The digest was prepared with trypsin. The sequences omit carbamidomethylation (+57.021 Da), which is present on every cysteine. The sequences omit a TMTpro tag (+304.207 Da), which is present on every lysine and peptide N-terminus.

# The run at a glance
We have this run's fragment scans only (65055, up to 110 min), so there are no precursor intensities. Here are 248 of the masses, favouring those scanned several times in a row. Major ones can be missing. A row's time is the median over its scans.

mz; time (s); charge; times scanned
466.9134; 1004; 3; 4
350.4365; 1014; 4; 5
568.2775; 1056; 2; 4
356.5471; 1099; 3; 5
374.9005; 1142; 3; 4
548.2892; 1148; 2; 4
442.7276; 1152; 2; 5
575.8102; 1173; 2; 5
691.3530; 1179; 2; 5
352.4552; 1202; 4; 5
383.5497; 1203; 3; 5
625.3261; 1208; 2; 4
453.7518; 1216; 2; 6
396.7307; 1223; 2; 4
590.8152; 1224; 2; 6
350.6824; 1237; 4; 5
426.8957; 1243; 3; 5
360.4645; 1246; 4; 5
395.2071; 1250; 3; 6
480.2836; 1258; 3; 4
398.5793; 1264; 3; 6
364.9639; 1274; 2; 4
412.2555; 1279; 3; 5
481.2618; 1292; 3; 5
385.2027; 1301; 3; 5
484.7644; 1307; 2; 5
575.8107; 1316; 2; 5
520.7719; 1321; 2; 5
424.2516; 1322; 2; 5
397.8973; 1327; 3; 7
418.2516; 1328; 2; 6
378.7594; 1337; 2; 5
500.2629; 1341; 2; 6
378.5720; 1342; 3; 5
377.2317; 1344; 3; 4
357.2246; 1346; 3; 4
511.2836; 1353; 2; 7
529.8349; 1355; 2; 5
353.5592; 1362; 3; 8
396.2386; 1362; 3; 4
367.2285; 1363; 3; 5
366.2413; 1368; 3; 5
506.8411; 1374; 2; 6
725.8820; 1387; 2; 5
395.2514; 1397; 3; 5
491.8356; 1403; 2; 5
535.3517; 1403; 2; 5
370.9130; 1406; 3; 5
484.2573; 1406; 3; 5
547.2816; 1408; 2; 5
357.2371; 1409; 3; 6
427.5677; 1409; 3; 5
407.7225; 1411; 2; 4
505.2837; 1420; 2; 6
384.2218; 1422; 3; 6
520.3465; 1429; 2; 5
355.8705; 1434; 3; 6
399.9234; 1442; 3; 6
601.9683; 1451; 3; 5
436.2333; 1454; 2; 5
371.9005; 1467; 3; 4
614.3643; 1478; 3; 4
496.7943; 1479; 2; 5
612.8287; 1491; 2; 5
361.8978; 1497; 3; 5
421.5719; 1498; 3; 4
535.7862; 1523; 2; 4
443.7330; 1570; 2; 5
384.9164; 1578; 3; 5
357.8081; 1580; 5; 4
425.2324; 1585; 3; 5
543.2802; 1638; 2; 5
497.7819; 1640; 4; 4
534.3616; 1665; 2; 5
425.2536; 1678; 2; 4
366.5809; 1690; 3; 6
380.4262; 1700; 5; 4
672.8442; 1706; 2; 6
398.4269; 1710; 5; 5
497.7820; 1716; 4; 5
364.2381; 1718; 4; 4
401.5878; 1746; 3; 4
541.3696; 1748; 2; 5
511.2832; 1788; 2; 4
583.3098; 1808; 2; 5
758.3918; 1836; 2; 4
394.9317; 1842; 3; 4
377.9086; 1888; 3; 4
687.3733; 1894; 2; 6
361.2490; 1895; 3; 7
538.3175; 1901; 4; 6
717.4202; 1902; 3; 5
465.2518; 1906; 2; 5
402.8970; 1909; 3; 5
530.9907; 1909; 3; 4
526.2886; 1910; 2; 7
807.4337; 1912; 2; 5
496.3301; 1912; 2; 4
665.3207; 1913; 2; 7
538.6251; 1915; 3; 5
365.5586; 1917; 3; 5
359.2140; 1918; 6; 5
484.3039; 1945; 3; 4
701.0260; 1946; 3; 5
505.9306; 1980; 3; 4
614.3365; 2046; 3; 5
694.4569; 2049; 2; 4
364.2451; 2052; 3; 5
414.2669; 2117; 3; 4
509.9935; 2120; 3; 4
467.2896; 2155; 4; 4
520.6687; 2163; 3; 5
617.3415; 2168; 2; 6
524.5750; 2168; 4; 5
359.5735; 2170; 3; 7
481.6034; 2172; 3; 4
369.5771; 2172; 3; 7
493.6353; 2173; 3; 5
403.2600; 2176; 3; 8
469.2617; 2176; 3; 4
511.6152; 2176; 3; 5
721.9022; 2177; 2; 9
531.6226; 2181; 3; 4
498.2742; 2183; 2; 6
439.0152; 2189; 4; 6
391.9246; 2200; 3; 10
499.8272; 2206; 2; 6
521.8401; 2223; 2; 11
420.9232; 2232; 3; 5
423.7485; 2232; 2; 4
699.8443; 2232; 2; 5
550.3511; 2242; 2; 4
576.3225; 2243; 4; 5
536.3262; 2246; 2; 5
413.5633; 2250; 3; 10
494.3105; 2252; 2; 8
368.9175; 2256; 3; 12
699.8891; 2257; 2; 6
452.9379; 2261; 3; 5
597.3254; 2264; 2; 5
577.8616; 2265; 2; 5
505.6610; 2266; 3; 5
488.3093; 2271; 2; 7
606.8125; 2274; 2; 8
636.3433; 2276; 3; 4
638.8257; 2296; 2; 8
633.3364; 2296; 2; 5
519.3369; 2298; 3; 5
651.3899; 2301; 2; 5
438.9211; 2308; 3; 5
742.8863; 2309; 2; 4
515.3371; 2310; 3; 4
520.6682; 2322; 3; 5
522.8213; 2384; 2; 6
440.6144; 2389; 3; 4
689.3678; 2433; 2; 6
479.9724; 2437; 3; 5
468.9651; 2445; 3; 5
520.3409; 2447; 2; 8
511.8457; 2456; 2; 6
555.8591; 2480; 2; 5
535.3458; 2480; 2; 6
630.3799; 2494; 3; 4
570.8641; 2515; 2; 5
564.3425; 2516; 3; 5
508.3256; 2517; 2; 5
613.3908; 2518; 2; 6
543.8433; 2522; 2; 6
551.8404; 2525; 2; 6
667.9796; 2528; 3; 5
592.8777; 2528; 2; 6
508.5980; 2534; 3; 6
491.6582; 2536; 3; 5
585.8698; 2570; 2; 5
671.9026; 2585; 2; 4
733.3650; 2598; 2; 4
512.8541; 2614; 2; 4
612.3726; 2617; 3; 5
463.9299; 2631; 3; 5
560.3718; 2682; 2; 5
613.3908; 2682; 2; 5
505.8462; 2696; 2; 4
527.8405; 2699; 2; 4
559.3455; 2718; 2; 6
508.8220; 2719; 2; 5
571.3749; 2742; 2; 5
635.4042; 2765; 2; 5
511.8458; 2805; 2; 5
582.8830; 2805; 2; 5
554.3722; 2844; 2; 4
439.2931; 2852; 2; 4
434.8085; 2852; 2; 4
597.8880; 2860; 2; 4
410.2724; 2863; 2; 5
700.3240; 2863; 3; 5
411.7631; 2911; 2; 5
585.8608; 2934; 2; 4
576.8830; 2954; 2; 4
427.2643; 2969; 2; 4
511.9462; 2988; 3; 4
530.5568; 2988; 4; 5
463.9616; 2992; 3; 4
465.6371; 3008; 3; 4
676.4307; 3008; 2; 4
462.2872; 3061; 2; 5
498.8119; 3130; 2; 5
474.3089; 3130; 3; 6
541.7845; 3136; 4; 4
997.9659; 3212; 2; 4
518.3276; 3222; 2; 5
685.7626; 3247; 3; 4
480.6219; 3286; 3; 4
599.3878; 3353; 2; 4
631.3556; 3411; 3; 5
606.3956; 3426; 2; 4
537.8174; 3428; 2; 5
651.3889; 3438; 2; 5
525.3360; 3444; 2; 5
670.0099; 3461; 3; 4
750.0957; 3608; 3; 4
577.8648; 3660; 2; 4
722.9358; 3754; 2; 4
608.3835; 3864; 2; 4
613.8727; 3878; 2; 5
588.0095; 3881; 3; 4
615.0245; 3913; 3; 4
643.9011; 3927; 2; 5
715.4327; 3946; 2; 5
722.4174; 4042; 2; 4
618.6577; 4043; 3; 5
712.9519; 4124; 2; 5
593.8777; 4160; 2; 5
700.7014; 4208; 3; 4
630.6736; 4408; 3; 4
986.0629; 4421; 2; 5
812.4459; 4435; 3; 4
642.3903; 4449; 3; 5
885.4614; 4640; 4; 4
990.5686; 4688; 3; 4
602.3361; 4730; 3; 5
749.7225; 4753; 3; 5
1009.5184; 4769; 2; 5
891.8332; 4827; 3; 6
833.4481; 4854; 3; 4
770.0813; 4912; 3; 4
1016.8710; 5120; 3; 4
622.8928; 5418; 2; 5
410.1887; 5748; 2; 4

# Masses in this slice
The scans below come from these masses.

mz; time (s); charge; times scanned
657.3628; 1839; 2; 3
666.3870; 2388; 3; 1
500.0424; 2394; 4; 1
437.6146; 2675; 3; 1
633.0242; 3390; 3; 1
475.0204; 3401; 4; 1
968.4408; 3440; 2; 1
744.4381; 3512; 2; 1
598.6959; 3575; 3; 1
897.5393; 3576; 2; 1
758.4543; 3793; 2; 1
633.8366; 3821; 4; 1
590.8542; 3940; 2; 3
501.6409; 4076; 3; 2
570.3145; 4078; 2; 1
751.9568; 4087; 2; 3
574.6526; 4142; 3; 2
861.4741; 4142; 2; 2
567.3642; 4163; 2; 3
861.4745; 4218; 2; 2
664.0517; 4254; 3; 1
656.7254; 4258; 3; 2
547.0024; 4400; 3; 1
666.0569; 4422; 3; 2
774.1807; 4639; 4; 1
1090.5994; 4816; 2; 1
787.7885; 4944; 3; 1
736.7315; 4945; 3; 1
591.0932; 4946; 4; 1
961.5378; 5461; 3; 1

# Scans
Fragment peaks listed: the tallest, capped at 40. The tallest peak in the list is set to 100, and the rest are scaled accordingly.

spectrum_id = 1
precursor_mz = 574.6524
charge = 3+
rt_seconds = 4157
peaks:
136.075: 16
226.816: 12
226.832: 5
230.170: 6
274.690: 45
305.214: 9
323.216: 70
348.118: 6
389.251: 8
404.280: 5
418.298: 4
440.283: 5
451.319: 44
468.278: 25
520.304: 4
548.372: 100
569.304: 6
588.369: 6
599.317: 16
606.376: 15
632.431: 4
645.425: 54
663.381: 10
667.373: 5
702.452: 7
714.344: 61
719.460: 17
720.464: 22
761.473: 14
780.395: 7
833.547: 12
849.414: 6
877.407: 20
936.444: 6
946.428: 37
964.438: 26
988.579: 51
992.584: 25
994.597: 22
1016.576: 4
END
Marked peaks: 451.32 (y1), 548.37 (y2), 274.69 (y2²⁺), 645.43 (y3), 323.22 (y3²⁺), 468.28 (b1), 599.32 (b2), 714.34 (b3), 877.41 (b4), 964.44 (b5), 946.43 (b5-H2O), 440.28 (a1), 849.41 (a4), 936.44 (a5), 136.08 (imm. Y), 305.21 (tag ion)
Proposed peptides:
#1 YMDYSLPPK (prob. 0.99)

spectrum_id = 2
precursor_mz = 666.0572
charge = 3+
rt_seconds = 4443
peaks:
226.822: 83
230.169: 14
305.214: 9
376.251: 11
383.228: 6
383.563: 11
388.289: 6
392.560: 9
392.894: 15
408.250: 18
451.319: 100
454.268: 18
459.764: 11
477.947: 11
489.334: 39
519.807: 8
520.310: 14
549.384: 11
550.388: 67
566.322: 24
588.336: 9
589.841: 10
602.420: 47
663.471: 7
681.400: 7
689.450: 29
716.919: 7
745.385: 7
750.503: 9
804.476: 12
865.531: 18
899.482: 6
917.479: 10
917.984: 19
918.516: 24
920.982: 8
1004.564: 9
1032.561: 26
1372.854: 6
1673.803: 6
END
Marked peaks: 451.32 (y1), 550.39 (y2), 663.47 (y3), 750.50 (y4), 865.53 (y5), 376.25 (b1), 489.33 (b2), 602.42 (b3), 689.45 (b4), 804.48 (b5), 918.52 (b7), 1032.56 (b8), 588.34 (y9-NH3²⁺), 1004.56 (a8), 305.21 (tag ion)
Proposed peptides:
#1 AIISS[+27.9949]GGNVDSLVK (prob. 0.90)

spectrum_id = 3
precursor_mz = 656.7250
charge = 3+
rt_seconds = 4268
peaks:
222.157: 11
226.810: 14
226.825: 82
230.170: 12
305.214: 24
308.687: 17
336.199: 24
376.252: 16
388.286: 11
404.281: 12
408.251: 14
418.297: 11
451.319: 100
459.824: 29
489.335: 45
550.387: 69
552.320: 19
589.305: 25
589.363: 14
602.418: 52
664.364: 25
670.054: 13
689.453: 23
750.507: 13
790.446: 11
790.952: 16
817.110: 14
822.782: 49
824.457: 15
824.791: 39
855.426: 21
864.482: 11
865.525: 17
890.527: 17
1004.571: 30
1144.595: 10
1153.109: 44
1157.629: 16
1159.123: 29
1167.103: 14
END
Relative to scan 2, the neutral mass is about 28.00 Da lighter. Shared peaks include scan 2's b1, b2, b3, b4, y1, y2, y4 and y5. Moved by the same mass: scan 2's b7 to 890.53, b8 to 1004.57.
Marked peaks: 451.32 (y1), 550.39 (y2), 750.51 (y4), 865.53 (y5), 376.25 (b1), 489.34 (b2), 602.42 (b3), 689.45 (b4), 890.53 (b7), 1004.57 (b8), 305.21 (tag ion)
Proposed peptides:
#1 AIISSGGNVDSLVK (prob. 0.99)

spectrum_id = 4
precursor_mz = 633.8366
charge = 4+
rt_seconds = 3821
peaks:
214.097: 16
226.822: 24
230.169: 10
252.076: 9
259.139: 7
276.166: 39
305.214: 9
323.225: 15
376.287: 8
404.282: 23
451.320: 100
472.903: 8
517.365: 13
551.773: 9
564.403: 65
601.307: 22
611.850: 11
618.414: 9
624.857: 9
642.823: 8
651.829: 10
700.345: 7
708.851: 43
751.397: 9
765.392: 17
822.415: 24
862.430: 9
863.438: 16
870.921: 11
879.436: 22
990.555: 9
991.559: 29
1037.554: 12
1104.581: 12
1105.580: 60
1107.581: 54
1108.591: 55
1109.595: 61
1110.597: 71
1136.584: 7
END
Marked peaks: -
Proposed peptides: no peptide assigned

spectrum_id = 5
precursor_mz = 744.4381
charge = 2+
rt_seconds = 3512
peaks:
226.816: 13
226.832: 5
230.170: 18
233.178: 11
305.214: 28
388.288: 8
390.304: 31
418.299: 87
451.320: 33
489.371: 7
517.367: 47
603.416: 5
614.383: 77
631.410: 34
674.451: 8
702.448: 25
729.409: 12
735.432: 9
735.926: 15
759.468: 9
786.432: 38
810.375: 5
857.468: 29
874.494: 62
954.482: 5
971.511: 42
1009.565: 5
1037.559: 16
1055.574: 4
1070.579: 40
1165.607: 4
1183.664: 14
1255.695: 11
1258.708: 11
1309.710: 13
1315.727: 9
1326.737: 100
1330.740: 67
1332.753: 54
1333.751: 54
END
Marked peaks: 451.32 (y1), 614.38 (y2), 729.41 (y3), 786.43 (y4), 857.47 (y5), 971.51 (y6), 1070.58 (y7), 418.30 (b1), 517.37 (b2), 631.41 (b3), 702.45 (b4), 759.47 (b5), 874.49 (b6), 1037.56 (b7), 954.48 (y6-NH3), 390.30 (a1), 489.37 (a2), 603.42 (a3), 674.45 (a4), 1009.57 (a7), 735.43 (parent-H2O²⁺), 735.93 (parent-NH3²⁺), 305.21 (tag ion)
Proposed peptides:
#1 LVNAGDYK (prob. 0.99)

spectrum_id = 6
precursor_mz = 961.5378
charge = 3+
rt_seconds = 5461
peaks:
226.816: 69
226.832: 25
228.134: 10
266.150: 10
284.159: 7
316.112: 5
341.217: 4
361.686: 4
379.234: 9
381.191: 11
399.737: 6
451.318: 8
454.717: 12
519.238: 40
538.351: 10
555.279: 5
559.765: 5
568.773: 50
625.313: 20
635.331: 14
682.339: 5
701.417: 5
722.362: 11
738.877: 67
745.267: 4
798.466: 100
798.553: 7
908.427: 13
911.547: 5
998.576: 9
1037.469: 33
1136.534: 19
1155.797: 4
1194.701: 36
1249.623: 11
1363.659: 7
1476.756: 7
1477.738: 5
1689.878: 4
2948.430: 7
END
Marked peaks: 451.32 (y1), 538.35 (y2), 701.42 (y3), 798.47 (y4), 399.74 (y4²⁺), 911.55 (y5), 998.58 (y6), 1194.70 (y8), 635.33 (b3), 722.36 (b4), 908.43 (b6), 1037.47 (b7), 1136.53 (b8), 1249.62 (b9), 1363.66 (b10), 1476.76 (b11), 228.13 (internal LN), 266.15 (internal PVS-H2O), 284.16 (internal PVS), 316.11 (internal GEE), 341.22 (internal LNL)
Proposed peptides:
#1 DSQSGEEVLNLLVPVSIPYSK (prob. 0.99)

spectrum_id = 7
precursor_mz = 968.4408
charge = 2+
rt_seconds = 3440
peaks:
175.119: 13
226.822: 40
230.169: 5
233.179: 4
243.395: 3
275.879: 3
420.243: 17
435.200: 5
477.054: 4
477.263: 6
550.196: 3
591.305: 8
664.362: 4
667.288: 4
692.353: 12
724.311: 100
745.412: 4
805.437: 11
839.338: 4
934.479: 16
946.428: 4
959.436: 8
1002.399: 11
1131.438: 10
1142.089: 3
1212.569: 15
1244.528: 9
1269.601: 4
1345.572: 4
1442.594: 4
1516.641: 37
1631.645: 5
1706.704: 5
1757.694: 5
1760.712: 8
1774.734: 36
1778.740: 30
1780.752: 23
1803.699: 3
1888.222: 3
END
Marked peaks: 175.12 (y1), 435.20 (y3), 667.29 (y5), 724.31 (y6), 839.34 (y7), 1002.40 (y8), 1131.44 (y9), 1244.53 (y10), 1345.57 (y11), 1516.64 (y13), 420.24 (b1), 477.26 (b2), 591.31 (b3), 692.35 (b4), 805.44 (b5), 934.48 (b6), 1212.57 (b8), 1269.60 (b9), 1442.59 (y12-NH3), 664.36 (a4), 959.44 (parent-H2O²⁺)
Proposed peptides:
#1 DGNTIEYDGMTMER (prob. 0.99)

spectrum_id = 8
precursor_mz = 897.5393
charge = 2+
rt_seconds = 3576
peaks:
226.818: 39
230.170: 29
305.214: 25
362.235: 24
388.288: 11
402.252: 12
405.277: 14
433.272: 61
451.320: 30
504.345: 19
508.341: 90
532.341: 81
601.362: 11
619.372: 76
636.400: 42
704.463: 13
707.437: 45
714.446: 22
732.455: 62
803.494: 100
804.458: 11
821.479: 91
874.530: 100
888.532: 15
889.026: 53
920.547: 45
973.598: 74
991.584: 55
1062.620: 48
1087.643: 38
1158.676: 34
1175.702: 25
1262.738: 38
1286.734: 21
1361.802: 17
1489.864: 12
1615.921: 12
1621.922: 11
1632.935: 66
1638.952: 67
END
Marked peaks: 451.32 (y1), 508.34 (y2), 636.40 (y3), 707.44 (y4), 821.48 (y5), 920.55 (y6), 991.58 (y7), 1062.62 (y8), 1175.70 (y9), 1262.74 (y10), 1361.80 (y11), 362.24 (b1), 433.27 (b2), 532.34 (b3), 619.37 (b4), 732.46 (b5), 803.49 (b6), 874.53 (b7), 973.60 (b8), 1087.64 (b9), 1158.68 (b10), 1286.73 (b11), 804.46 (y5-NH3), 601.36 (b4-H2O), 714.45 (b5-H2O), 405.28 (a2), 504.35 (a3), 704.46 (a5), 888.53 (parent-H2O²⁺), 889.03 (parent-NH3²⁺), 305.21 (tag ion)
Proposed peptides:
#1 GAVSLAAVNAQGK (prob. 0.99)

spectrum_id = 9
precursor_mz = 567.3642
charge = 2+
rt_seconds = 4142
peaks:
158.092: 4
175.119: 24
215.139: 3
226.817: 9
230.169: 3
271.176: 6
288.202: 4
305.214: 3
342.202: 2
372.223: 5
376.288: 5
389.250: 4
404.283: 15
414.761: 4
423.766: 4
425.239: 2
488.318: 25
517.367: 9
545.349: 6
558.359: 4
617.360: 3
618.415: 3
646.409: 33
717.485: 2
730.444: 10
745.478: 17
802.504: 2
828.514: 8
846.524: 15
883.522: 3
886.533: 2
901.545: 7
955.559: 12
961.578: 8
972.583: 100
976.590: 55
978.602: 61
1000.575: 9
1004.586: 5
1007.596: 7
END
Marked peaks: 175.12 (y1), 288.20 (y2), 389.25 (y3), 488.32 (y4), 617.36 (y5), 730.44 (y6), 404.28 (b1), 517.37 (b2), 646.41 (b3), 745.48 (b4), 846.52 (b5), 158.09 (y1-NH3), 271.18 (y2-NH3), 372.22 (y3-NH3), 828.51 (b5-H2O), 376.29 (a1), 618.42 (a3), 717.49 (a4), 558.36 (parent-H2O²⁺), 342.20 (internal LEV), 305.21 (tag ion)
Proposed peptides:
#1 VLEVTLR (prob. 0.99)

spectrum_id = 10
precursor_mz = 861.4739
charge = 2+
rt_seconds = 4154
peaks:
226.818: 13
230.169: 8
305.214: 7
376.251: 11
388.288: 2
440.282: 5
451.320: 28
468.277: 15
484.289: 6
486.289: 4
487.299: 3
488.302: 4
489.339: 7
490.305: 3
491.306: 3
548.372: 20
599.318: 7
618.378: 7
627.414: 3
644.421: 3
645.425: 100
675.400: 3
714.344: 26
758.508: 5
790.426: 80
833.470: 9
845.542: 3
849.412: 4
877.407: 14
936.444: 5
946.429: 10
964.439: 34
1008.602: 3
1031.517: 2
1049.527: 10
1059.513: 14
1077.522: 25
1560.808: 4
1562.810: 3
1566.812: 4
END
The same neutral mass as scan 1, in a different charge state and at about the same time. Shared peaks include scan 1's b1, b2, b3, b4, b5, y1, y2 and y3.
Marked peaks: 451.32 (y1), 548.37 (y2), 645.43 (y3), 758.51 (y4), 845.54 (y5), 1008.60 (y6), 468.28 (b1), 599.32 (b2), 714.34 (b3), 877.41 (b4), 964.44 (b5), 1077.52 (b6), 627.41 (y3-H2O), 946.43 (b5-H2O), 1059.51 (b6-H2O), 440.28 (a1), 849.41 (a4), 936.44 (a5), 1049.53 (a6), 305.21 (tag ion)
Proposed peptides:
#1 YMDYSLPPK (prob. 0.99)

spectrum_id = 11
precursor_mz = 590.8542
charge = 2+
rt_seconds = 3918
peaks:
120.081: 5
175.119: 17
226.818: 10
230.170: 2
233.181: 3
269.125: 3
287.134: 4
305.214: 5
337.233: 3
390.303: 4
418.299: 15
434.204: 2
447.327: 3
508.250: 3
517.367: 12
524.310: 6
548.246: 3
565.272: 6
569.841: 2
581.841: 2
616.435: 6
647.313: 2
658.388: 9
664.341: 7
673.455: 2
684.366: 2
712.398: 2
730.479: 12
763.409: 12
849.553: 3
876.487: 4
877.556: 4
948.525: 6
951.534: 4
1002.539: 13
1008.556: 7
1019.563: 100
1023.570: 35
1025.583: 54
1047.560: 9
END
Marked peaks: 175.12 (y1), 508.25 (y4), 565.27 (y5), 664.34 (y6), 763.41 (y7), 418.30 (b1), 517.37 (b2), 616.44 (b3), 673.46 (b4), 730.48 (b5), 287.13 (y2-NH3), 434.20 (y3-NH3), 548.25 (y5-NH3), 647.31 (y6-NH3), 390.30 (a1), 120.08 (imm. F), 305.21 (tag ion)
Proposed peptides:
#1 LVVGGFER (prob. 0.99)

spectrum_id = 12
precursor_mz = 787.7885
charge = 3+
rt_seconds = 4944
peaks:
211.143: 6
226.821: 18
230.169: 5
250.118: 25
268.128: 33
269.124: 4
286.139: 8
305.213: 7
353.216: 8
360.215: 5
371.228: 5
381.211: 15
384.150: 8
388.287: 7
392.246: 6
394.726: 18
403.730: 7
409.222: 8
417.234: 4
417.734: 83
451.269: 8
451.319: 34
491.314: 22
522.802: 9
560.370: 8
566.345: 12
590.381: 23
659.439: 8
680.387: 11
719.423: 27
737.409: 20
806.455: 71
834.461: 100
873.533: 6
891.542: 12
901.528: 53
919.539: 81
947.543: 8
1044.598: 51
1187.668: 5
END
Marked peaks: 451.32 (y1), 566.35 (y2), 680.39 (y3), 737.41 (y4), 834.46 (y5), 417.73 (y5²⁺), 947.54 (y6), 1044.60 (y7), 522.80 (y7²⁺), 392.25 (b1), 491.31 (b2), 590.38 (b3), 719.42 (b4), 806.46 (b5), 919.54 (b6), 409.22 (y5-NH3²⁺), 901.53 (b6-H2O), 891.54 (a6), 211.14 (internal IP), 268.13 (internal PTS-H2O), 269.12 (internal PGN), 286.14 (internal PTS), 384.15 (internal PGND), 305.21 (tag ion)
Proposed peptides:
#1 SVVESIPTSLPLPGNDK (prob. 0.99)

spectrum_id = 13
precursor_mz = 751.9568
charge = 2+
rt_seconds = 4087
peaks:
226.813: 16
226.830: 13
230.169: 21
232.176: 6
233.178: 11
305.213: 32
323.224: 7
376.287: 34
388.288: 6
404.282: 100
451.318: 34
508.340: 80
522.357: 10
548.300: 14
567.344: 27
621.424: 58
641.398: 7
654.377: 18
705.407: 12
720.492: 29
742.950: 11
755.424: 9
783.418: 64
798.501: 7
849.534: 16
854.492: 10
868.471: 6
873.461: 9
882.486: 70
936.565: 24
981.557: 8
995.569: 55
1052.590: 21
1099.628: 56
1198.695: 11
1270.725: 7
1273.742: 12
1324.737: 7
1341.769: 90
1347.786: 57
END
Marked peaks: 451.32 (y1), 508.34 (y2), 621.42 (y3), 720.49 (y4), 849.53 (y5), 936.57 (y6), 1099.63 (y7), 404.28 (b1), 567.34 (b2), 654.38 (b3), 783.42 (b4), 882.49 (b5), 995.57 (b6), 1052.59 (b7), 376.29 (a1), 755.42 (a4), 854.49 (a5), 742.95 (parent-H2O²⁺), 305.21 (tag ion)
Proposed peptides:
#1 VYSEVLGK (prob. 0.99)
Probably mixed in: VVSDYLAK (2+, m/z 751.96): 522.36 (y2), 705.41 (b4), 798.50 (y4), 868.47 (b5), 981.56 (b6)

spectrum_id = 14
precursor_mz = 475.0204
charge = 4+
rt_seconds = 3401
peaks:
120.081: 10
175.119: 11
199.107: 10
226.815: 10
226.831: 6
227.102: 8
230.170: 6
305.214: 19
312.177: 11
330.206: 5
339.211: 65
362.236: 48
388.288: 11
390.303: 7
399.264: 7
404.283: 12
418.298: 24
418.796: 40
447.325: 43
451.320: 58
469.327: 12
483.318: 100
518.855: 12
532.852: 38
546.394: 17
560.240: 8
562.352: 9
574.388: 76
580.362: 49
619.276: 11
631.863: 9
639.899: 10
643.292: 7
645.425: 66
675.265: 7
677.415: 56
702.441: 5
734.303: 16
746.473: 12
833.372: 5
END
Marked peaks: 175.12 (y1), 312.18 (y2), 619.28 (y4), 734.30 (y5), 833.37 (y6), 404.28 (b1), 418.80 (b2²⁺), 483.32 (b3²⁺), 532.85 (b4²⁺), 639.90 (b6²⁺), 120.08 (imm. F), 305.21 (tag ion)
Proposed peptides:
#1 VKEVVDFCHR (prob. 0.99)

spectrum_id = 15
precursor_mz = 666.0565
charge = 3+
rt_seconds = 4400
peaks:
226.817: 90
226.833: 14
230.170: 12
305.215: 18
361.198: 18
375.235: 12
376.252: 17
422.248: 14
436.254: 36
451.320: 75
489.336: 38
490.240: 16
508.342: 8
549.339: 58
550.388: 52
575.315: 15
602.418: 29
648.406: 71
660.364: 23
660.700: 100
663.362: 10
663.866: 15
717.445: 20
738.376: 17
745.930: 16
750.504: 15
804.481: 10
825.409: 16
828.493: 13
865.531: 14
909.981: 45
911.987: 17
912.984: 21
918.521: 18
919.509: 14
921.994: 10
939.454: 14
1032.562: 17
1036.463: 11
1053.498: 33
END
Same precursor as scan 2. A modification may sit on another residue here, which would move the fragments between the two sites. Shared peaks include scan 2's b3, b5, b7, b8, y1, y2, y4 and y5.
Marked peaks: 451.32 (y1), 550.39 (y2), 750.50 (y4), 865.53 (y5), 376.25 (b1), 489.34 (b2), 602.42 (b3), 717.45 (b4), 804.48 (b5), 918.52 (b7), 1032.56 (b8), 305.22 (tag ion)
Proposed peptides:
#1 AIIS[+27.9949]SGGNVDSLVK (prob. 0.85)

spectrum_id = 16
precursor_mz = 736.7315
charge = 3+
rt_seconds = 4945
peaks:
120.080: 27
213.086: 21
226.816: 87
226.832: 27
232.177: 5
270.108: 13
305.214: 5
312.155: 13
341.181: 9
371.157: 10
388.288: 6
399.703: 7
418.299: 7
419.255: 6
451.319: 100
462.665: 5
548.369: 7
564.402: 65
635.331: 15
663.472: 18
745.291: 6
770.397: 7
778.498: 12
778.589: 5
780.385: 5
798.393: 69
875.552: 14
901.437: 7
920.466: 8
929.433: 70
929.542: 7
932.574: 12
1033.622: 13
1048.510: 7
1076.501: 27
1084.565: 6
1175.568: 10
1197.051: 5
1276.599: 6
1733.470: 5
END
Marked peaks: 451.32 (y1), 564.40 (y2), 663.47 (y3), 778.50 (y4), 875.55 (y5), 932.57 (y6), 1033.62 (y7), 419.26 (b1), 635.33 (b3), 798.39 (b4), 929.43 (b5), 1076.50 (b6), 1175.57 (b7), 780.39 (b4-H2O), 770.40 (a4), 901.44 (a5), 1048.51 (a6), 213.09 (internal PD), 270.11 (internal GPD), 312.16 (internal PDV), 371.16 (internal TGPD), 120.08 (imm. F), 305.21 (tag ion)
Proposed peptides:
#1 NTS[+27.9949]YMFVTGPDVIK (prob. 0.55)
#2 NT[+27.9949]SYMFVTGPDVIK (prob. 0.35)
These differ only in where the modification sits.

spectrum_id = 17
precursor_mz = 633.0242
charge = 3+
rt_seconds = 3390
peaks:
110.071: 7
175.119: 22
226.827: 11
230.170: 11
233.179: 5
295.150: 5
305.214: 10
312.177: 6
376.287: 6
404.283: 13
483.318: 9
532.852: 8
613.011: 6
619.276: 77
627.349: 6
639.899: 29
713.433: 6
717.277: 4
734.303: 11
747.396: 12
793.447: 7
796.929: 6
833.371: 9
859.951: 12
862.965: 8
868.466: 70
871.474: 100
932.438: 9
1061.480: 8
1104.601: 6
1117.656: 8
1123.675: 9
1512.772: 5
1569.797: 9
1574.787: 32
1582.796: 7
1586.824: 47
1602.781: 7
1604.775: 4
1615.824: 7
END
Same neutral mass as scan 14, in a different charge state and at about the same time. The peaks in common include that scan's b3²⁺, b4²⁺, b6²⁺, y1, y2, y4, y5 and y6.
Marked peaks: 175.12 (y1), 312.18 (y2), 619.28 (y4), 734.30 (y5), 833.37 (y6), 932.44 (y7), 1061.48 (y8), 747.40 (y9²⁺), 404.28 (b1), 483.32 (b3²⁺), 532.85 (b4²⁺), 639.90 (b6²⁺), 713.43 (b7²⁺), 793.45 (b8²⁺), 295.15 (y2-NH3), 717.28 (y5-NH3), 376.29 (a1), 627.35 (parent-NH3³⁺), 110.07 (imm. H), 305.21 (tag ion)
Proposed peptides:
#1 VKEVVDFCHR (prob. 0.99)

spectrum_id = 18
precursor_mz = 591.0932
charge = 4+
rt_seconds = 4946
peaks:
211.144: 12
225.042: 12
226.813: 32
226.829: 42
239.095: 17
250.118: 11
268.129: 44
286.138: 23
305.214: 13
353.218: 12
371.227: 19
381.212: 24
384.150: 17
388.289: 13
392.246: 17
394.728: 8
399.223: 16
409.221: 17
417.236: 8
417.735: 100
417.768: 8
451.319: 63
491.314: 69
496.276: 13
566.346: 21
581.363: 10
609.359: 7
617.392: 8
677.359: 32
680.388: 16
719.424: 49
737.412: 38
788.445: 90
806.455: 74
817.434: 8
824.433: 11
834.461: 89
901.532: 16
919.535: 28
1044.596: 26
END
The same neutral mass as scan 12, in a different charge state and at about the same time. The peaks in common include scan 12's b6, y1, y2, y3, y4, y5, y5²⁺ and y7.
Marked peaks: 451.32 (y1), 566.35 (y2), 680.39 (y3), 737.41 (y4), 834.46 (y5), 417.74 (y5²⁺), 1044.60 (y7), 392.25 (b1), 491.31 (b2), 719.42 (b4), 806.46 (b5), 919.54 (b6), 817.43 (y5-NH3), 409.22 (y5-NH3²⁺), 788.45 (b5-H2O), 901.53 (b6-H2O), 211.14 (internal IP), 268.13 (internal PTS-H2O), 286.14 (internal PTS), 384.15 (internal PGND), 399.22 (internal SIPT), 496.28 (internal PTSLP), 609.36 (internal PTSLPL), 305.21 (tag ion)
Proposed peptides:
#1 SVVESIPTSLPLPGNDK (prob. 0.99)

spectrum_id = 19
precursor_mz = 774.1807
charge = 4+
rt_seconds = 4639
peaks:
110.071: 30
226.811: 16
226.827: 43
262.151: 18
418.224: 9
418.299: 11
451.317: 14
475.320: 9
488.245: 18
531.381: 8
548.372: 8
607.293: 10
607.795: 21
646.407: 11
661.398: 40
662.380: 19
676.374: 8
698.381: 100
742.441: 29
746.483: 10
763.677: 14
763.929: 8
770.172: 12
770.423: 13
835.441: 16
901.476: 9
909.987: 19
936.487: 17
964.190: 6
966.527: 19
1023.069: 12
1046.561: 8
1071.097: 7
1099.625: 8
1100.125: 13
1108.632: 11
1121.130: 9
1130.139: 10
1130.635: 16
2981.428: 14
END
Marked peaks: 262.15 (y2), 488.25 (y4), 698.38 (y6), 835.44 (y7), 418.22 (y7²⁺), 936.49 (y8), 1046.56 (y18²⁺), 418.30 (b1), 531.38 (b2), 646.41 (b3), 909.99 (b13²⁺), 966.53 (b14²⁺), 1023.07 (b15²⁺), 1130.14 (b17²⁺), 901.48 (b13-NH3²⁺), 1071.10 (b16-NH3²⁺), 1121.13 (b17-H2O²⁺), 110.07 (imm. H), 1130.64 (b17²⁺ M+1)
Proposed peptides:
#1 LLDQ[+0.9840]ARYSSRPPEILLTHPLPESR (prob. 0.90)

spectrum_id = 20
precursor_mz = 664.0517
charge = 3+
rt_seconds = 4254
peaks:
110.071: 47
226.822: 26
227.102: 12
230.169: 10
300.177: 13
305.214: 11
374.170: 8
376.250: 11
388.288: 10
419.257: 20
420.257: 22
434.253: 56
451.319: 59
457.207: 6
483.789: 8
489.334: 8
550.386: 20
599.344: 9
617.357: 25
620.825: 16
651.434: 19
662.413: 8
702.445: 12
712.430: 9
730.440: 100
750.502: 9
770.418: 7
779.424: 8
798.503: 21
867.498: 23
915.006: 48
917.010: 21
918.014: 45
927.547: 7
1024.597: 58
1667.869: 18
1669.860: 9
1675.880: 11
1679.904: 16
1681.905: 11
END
Marked peaks: 451.32 (y1), 550.39 (y2), 750.50 (y4), 376.25 (b1), 489.33 (b2), 305.21 (tag ion)
Proposed peptides:
#1 AIISSGGNVDSLVK with a sodium ion in place of a proton (+21.982 Da) (unlocalised) (prob. 0.40)

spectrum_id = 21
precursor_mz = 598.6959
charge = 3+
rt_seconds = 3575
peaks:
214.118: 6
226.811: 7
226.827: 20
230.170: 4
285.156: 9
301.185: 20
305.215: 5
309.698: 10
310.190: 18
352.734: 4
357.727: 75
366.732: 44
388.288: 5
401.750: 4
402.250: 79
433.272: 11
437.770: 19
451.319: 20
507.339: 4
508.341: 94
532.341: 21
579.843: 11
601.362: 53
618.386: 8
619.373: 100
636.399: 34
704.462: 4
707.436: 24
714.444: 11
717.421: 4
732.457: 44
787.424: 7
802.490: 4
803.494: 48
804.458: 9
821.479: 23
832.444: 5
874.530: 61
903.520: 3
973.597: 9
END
The same neutral mass as scan 8, at another charge and at about the same time. Shared peaks include scan 8's b6, b7, b8, y1, y2, y3, y4 and y5.
Marked peaks: 451.32 (y1), 508.34 (y2), 636.40 (y3), 707.44 (y4), 821.48 (y5), 433.27 (b2), 532.34 (b3), 619.37 (b4), 732.46 (b5), 803.49 (b6), 874.53 (b7), 973.60 (b8), 618.39 (y3-H2O), 310.19 (y3-NH3²⁺), 804.46 (y5-NH3), 903.52 (y6-NH3), 579.84 (y9-NH3²⁺), 601.36 (b4-H2O), 714.44 (b5-H2O), 704.46 (a5), 214.12 (internal VN), 285.16 (internal AVN), 305.22 (tag ion)
Proposed peptides:
#1 GAVSLAAVNAQGK (prob. 0.99)

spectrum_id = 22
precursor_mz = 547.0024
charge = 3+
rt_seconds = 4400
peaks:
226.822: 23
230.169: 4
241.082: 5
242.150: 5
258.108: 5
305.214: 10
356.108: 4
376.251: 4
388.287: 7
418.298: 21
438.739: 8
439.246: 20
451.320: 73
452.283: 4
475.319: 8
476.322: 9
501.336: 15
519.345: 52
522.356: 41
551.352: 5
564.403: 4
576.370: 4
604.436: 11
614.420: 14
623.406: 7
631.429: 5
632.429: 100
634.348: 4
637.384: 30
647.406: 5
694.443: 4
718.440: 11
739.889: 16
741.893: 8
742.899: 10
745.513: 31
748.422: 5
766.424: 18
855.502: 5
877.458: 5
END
Marked peaks: 451.32 (y1), 522.36 (y2), 637.38 (y3), 766.42 (y4), 418.30 (b1), 519.35 (b2), 632.43 (b3), 745.51 (b4), 748.42 (y4-H2O), 877.46 (y5-NH3), 438.74 (y5-H2O²⁺), 501.34 (b2-H2O), 614.42 (b3-H2O), 604.44 (a3), 242.15 (internal LQ), 258.11 (internal QE), 305.21 (tag ion)
Proposed peptides:
#1 LTLLQEDAK (prob. 0.99)

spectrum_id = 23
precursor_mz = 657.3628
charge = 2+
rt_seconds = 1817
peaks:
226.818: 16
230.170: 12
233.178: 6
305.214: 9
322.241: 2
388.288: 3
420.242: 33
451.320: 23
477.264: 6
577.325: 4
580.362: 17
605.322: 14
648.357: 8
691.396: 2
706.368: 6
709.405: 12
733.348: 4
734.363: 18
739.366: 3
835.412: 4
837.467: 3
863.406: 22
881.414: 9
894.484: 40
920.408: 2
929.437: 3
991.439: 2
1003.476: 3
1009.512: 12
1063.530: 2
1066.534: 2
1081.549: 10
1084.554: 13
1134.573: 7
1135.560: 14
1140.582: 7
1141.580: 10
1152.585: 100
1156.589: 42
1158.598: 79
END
Marked peaks: -
Proposed peptides: unknown

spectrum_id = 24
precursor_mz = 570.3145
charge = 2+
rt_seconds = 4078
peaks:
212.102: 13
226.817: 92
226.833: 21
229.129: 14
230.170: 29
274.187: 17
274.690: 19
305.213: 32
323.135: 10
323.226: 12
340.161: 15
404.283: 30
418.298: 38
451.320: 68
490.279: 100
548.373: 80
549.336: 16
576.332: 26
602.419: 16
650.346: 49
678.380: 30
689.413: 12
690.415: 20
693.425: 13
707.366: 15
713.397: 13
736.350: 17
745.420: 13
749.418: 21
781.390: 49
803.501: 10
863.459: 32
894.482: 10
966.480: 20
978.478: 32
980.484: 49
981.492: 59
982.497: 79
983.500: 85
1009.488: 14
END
Marked peaks: 490.28 (y4), 736.35 (y6), 404.28 (b1), 650.35 (b3), 781.39 (b4), 894.48 (b5), 229.13 (y2-NH3), 305.21 (tag ion)
Proposed peptides:
#1 VMDMIAR (prob. 0.55)

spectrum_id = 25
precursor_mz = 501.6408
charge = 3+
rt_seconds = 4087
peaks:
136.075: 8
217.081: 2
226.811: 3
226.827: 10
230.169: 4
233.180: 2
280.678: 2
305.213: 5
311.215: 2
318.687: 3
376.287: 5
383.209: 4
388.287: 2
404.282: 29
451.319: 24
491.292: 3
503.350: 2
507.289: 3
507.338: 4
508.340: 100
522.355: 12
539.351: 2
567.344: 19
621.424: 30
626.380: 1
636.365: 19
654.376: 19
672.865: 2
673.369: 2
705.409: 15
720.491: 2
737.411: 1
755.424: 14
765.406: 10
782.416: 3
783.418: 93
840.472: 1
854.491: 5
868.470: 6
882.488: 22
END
The same neutral mass as scan 13, in a different charge state and at about the same time. Recurring here: scan 13's b2, b3, b4, b5, y1, y2, y3 and y4.
Marked peaks: 451.32 (y1), 508.34 (y2), 621.42 (y3), 311.22 (y3²⁺), 720.49 (y4), 404.28 (b1), 567.34 (b2), 654.38 (b3), 783.42 (b4), 882.49 (b5), 636.37 (b3-H2O), 765.41 (b4-H2O), 376.29 (a1), 539.35 (a2), 626.38 (a3), 755.42 (a4), 854.49 (a5), 217.08 (internal SE), 136.08 (imm. Y), 305.21 (tag ion)
Proposed peptides:
#1 VYSEVLGK (prob. 0.99)

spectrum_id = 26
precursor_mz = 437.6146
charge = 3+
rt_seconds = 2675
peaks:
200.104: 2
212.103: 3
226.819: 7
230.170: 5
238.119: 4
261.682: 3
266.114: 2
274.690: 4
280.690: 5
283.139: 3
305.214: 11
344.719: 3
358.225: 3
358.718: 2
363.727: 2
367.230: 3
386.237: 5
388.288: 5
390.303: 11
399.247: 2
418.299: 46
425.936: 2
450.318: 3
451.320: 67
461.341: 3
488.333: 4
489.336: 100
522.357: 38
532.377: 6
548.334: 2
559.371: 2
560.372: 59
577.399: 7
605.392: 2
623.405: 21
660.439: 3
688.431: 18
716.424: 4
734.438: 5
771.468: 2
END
Marked peaks: 451.32 (y1), 522.36 (y2), 261.68 (y2²⁺), 623.41 (y3), 418.30 (b1), 489.34 (b2), 560.37 (b3), 688.43 (b4), 605.39 (y3-H2O), 734.44 (y4-NH3), 367.23 (y4-H2O²⁺), 771.47 (b5-H2O), 390.30 (a1), 461.34 (a2), 532.38 (a3), 660.44 (a4), 200.10 (internal AQ), 305.21 (tag ion)
Proposed peptides:
#1 IAAQTAK (prob. 0.99)

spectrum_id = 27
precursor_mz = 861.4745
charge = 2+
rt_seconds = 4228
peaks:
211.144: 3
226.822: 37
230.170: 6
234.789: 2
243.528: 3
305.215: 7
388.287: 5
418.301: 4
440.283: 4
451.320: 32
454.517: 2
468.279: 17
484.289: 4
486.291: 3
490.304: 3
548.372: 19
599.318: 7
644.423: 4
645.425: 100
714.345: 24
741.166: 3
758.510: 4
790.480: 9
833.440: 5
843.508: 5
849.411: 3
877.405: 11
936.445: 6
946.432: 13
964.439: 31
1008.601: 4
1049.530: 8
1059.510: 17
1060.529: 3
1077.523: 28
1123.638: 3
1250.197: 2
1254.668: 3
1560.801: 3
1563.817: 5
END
The same neutral mass as scan 1, in a different charge state. Shared peaks include that scan's b1, b2, b3, b4, b5, y1, y2 and y3.
Marked peaks: 451.32 (y1), 548.37 (y2), 645.43 (y3), 758.51 (y4), 1008.60 (y6), 1123.64 (y7), 1254.67 (y8), 468.28 (b1), 599.32 (b2), 714.35 (b3), 877.41 (b4), 964.44 (b5), 1077.52 (b6), 946.43 (b5-H2O), 1059.51 (b6-H2O), 440.28 (a1), 849.41 (a4), 936.45 (a5), 1049.53 (a6), 211.14 (internal LP), 305.22 (tag ion)
Proposed peptides:
#1 YMDYSLPPK (prob. 0.99)

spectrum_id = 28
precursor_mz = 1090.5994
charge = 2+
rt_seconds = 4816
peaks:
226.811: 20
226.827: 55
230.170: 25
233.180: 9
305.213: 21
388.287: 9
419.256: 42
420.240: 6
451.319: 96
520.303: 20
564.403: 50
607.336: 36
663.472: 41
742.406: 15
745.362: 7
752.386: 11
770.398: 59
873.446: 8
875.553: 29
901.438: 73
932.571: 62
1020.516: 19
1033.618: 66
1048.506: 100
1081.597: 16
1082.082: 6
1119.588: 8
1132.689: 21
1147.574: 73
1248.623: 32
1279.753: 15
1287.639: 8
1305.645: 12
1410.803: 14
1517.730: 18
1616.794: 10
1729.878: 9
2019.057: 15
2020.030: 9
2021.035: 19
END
Marked peaks: 451.32 (y1), 564.40 (y2), 663.47 (y3), 875.55 (y5), 932.57 (y6), 1033.62 (y7), 1132.69 (y8), 1279.75 (y9), 1410.80 (y10), 419.26 (b1), 520.30 (b2), 607.34 (b3), 770.40 (b4), 901.44 (b5), 1048.51 (b6), 1147.57 (b7), 1248.62 (b8), 1305.65 (b9), 1517.73 (b11), 1616.79 (b12), 1729.88 (b13), 752.39 (b4-H2O), 1287.64 (b9-H2O), 742.41 (a4), 873.45 (a5), 1020.52 (a6), 1081.60 (parent-H2O²⁺), 1082.08 (parent-NH3²⁺), 305.21 (tag ion)
Proposed peptides:
#1 NTSYMFVTGPDVIK (prob. 0.99)

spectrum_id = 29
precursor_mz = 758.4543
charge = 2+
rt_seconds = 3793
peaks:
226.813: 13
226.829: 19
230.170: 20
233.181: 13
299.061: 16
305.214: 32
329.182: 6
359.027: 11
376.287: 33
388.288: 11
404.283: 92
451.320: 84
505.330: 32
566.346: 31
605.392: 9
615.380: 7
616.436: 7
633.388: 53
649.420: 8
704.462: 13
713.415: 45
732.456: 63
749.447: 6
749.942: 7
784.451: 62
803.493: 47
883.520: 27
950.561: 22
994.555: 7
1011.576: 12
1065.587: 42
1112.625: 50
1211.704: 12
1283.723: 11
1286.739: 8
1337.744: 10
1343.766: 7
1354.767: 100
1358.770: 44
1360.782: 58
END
Marked peaks: 451.32 (y1), 566.35 (y2), 713.42 (y3), 784.45 (y4), 883.52 (y5), 1011.58 (y6), 1112.63 (y7), 404.28 (b1), 505.33 (b2), 633.39 (b3), 732.46 (b4), 803.49 (b5), 950.56 (b6), 1065.59 (b7), 994.56 (y6-NH3), 615.38 (b3-H2O), 376.29 (a1), 605.39 (a3), 704.46 (a4), 749.45 (parent-H2O²⁺), 749.94 (parent-NH3²⁺), 329.18 (internal TQV), 305.21 (tag ion)
Proposed peptides:
#1 VTQVAFDK (prob. 0.99)

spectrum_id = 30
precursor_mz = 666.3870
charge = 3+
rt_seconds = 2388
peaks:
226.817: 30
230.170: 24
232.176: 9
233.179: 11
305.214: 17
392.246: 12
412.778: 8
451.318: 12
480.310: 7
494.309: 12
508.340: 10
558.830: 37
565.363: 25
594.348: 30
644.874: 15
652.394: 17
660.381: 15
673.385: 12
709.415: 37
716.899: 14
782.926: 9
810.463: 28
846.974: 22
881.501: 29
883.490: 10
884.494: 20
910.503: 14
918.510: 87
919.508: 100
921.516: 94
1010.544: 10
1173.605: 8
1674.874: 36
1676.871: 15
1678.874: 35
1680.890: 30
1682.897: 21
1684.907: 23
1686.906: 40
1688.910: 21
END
Marked peaks: 451.32 (y1), 508.34 (y2), 565.36 (y3), 652.39 (y4), 709.42 (y5), 810.46 (y6), 881.50 (y7), 1010.54 (y8), 1173.61 (y9), 392.25 (b1), 412.78 (b2²⁺), 494.31 (b3²⁺), 558.83 (b4²⁺), 594.35 (b5²⁺), 644.87 (b6²⁺), 673.39 (b7²⁺), 716.90 (b8²⁺), 660.38 (parent-H2O³⁺), 305.21 (tag ion)
Proposed peptides:
#1 SKYEATGSGGK (prob. 0.99)

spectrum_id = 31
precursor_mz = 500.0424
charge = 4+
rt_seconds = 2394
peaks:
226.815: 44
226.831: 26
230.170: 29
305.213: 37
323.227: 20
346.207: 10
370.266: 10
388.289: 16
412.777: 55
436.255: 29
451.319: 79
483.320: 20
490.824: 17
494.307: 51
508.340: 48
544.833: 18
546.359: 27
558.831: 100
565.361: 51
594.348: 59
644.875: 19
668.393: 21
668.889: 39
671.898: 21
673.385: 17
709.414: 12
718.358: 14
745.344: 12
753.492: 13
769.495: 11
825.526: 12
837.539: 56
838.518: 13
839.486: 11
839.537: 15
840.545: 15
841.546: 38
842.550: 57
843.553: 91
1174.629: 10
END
The same neutral mass as scan 30, in a different charge state and at about the same time. Shared peaks include scan 30's b4²⁺, b5²⁺, b6²⁺, b7²⁺, y1, y2, y3 and y5.
Marked peaks: 451.32 (y1), 508.34 (y2), 565.36 (y3), 709.41 (y5), 412.78 (b2²⁺), 494.31 (b3²⁺), 558.83 (b4²⁺), 594.35 (b5²⁺), 644.88 (b6²⁺), 673.39 (b7²⁺), 346.21 (y5-H2O²⁺), 305.21 (tag ion)
Proposed peptides:
#1 SKYEATGSGGK (prob. 0.99)

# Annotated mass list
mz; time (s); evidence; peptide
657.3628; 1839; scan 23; not assigned
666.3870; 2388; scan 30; SKYEATGSGGK
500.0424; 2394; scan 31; SKYEATGSGGK
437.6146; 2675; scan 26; IAAQTAK
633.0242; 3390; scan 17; VKEVVDFCHR
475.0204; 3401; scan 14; VKEVVDFCHR
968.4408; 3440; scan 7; DGNTIEYDGMTMER
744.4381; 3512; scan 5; LVNAGDYK
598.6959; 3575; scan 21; GAVSLAAVNAQGK
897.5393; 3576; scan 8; GAVSLAAVNAQGK
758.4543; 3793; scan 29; VTQVAFDK
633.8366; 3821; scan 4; not assigned
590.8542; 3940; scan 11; LVVGGFER
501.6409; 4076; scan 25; VYSEVLGK
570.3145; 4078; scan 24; VMDMIAR (uncertain)
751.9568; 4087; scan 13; VYSEVLGK
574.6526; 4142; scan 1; YMDYSLPPK
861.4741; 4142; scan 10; YMDYSLPPK
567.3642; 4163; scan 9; VLEVTLR
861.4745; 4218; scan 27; YMDYSLPPK
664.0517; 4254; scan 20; AIISSGGNVDSLVK with a sodium ion in place of a proton (+21.982 Da); the site is not settled (only a guess)
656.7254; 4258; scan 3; AIISSGGNVDSLVK
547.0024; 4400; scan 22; LTLLQEDAK
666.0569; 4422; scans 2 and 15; AIISS[+27.9949]GGNVDSLVK
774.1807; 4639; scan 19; LLDQ[+0.9840]ARYSSRPPEILLTHPLPESR
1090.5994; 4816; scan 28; NTSYMFVTGPDVIK
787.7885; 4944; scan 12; SVVESIPTSLPLPGNDK
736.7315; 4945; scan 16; NTS[+27.9949]YMFVTGPDVIK (site uncertain)
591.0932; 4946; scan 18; SVVESIPTSLPLPGNDK
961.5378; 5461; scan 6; DSQSGEEVLNLLVPVSIPYSK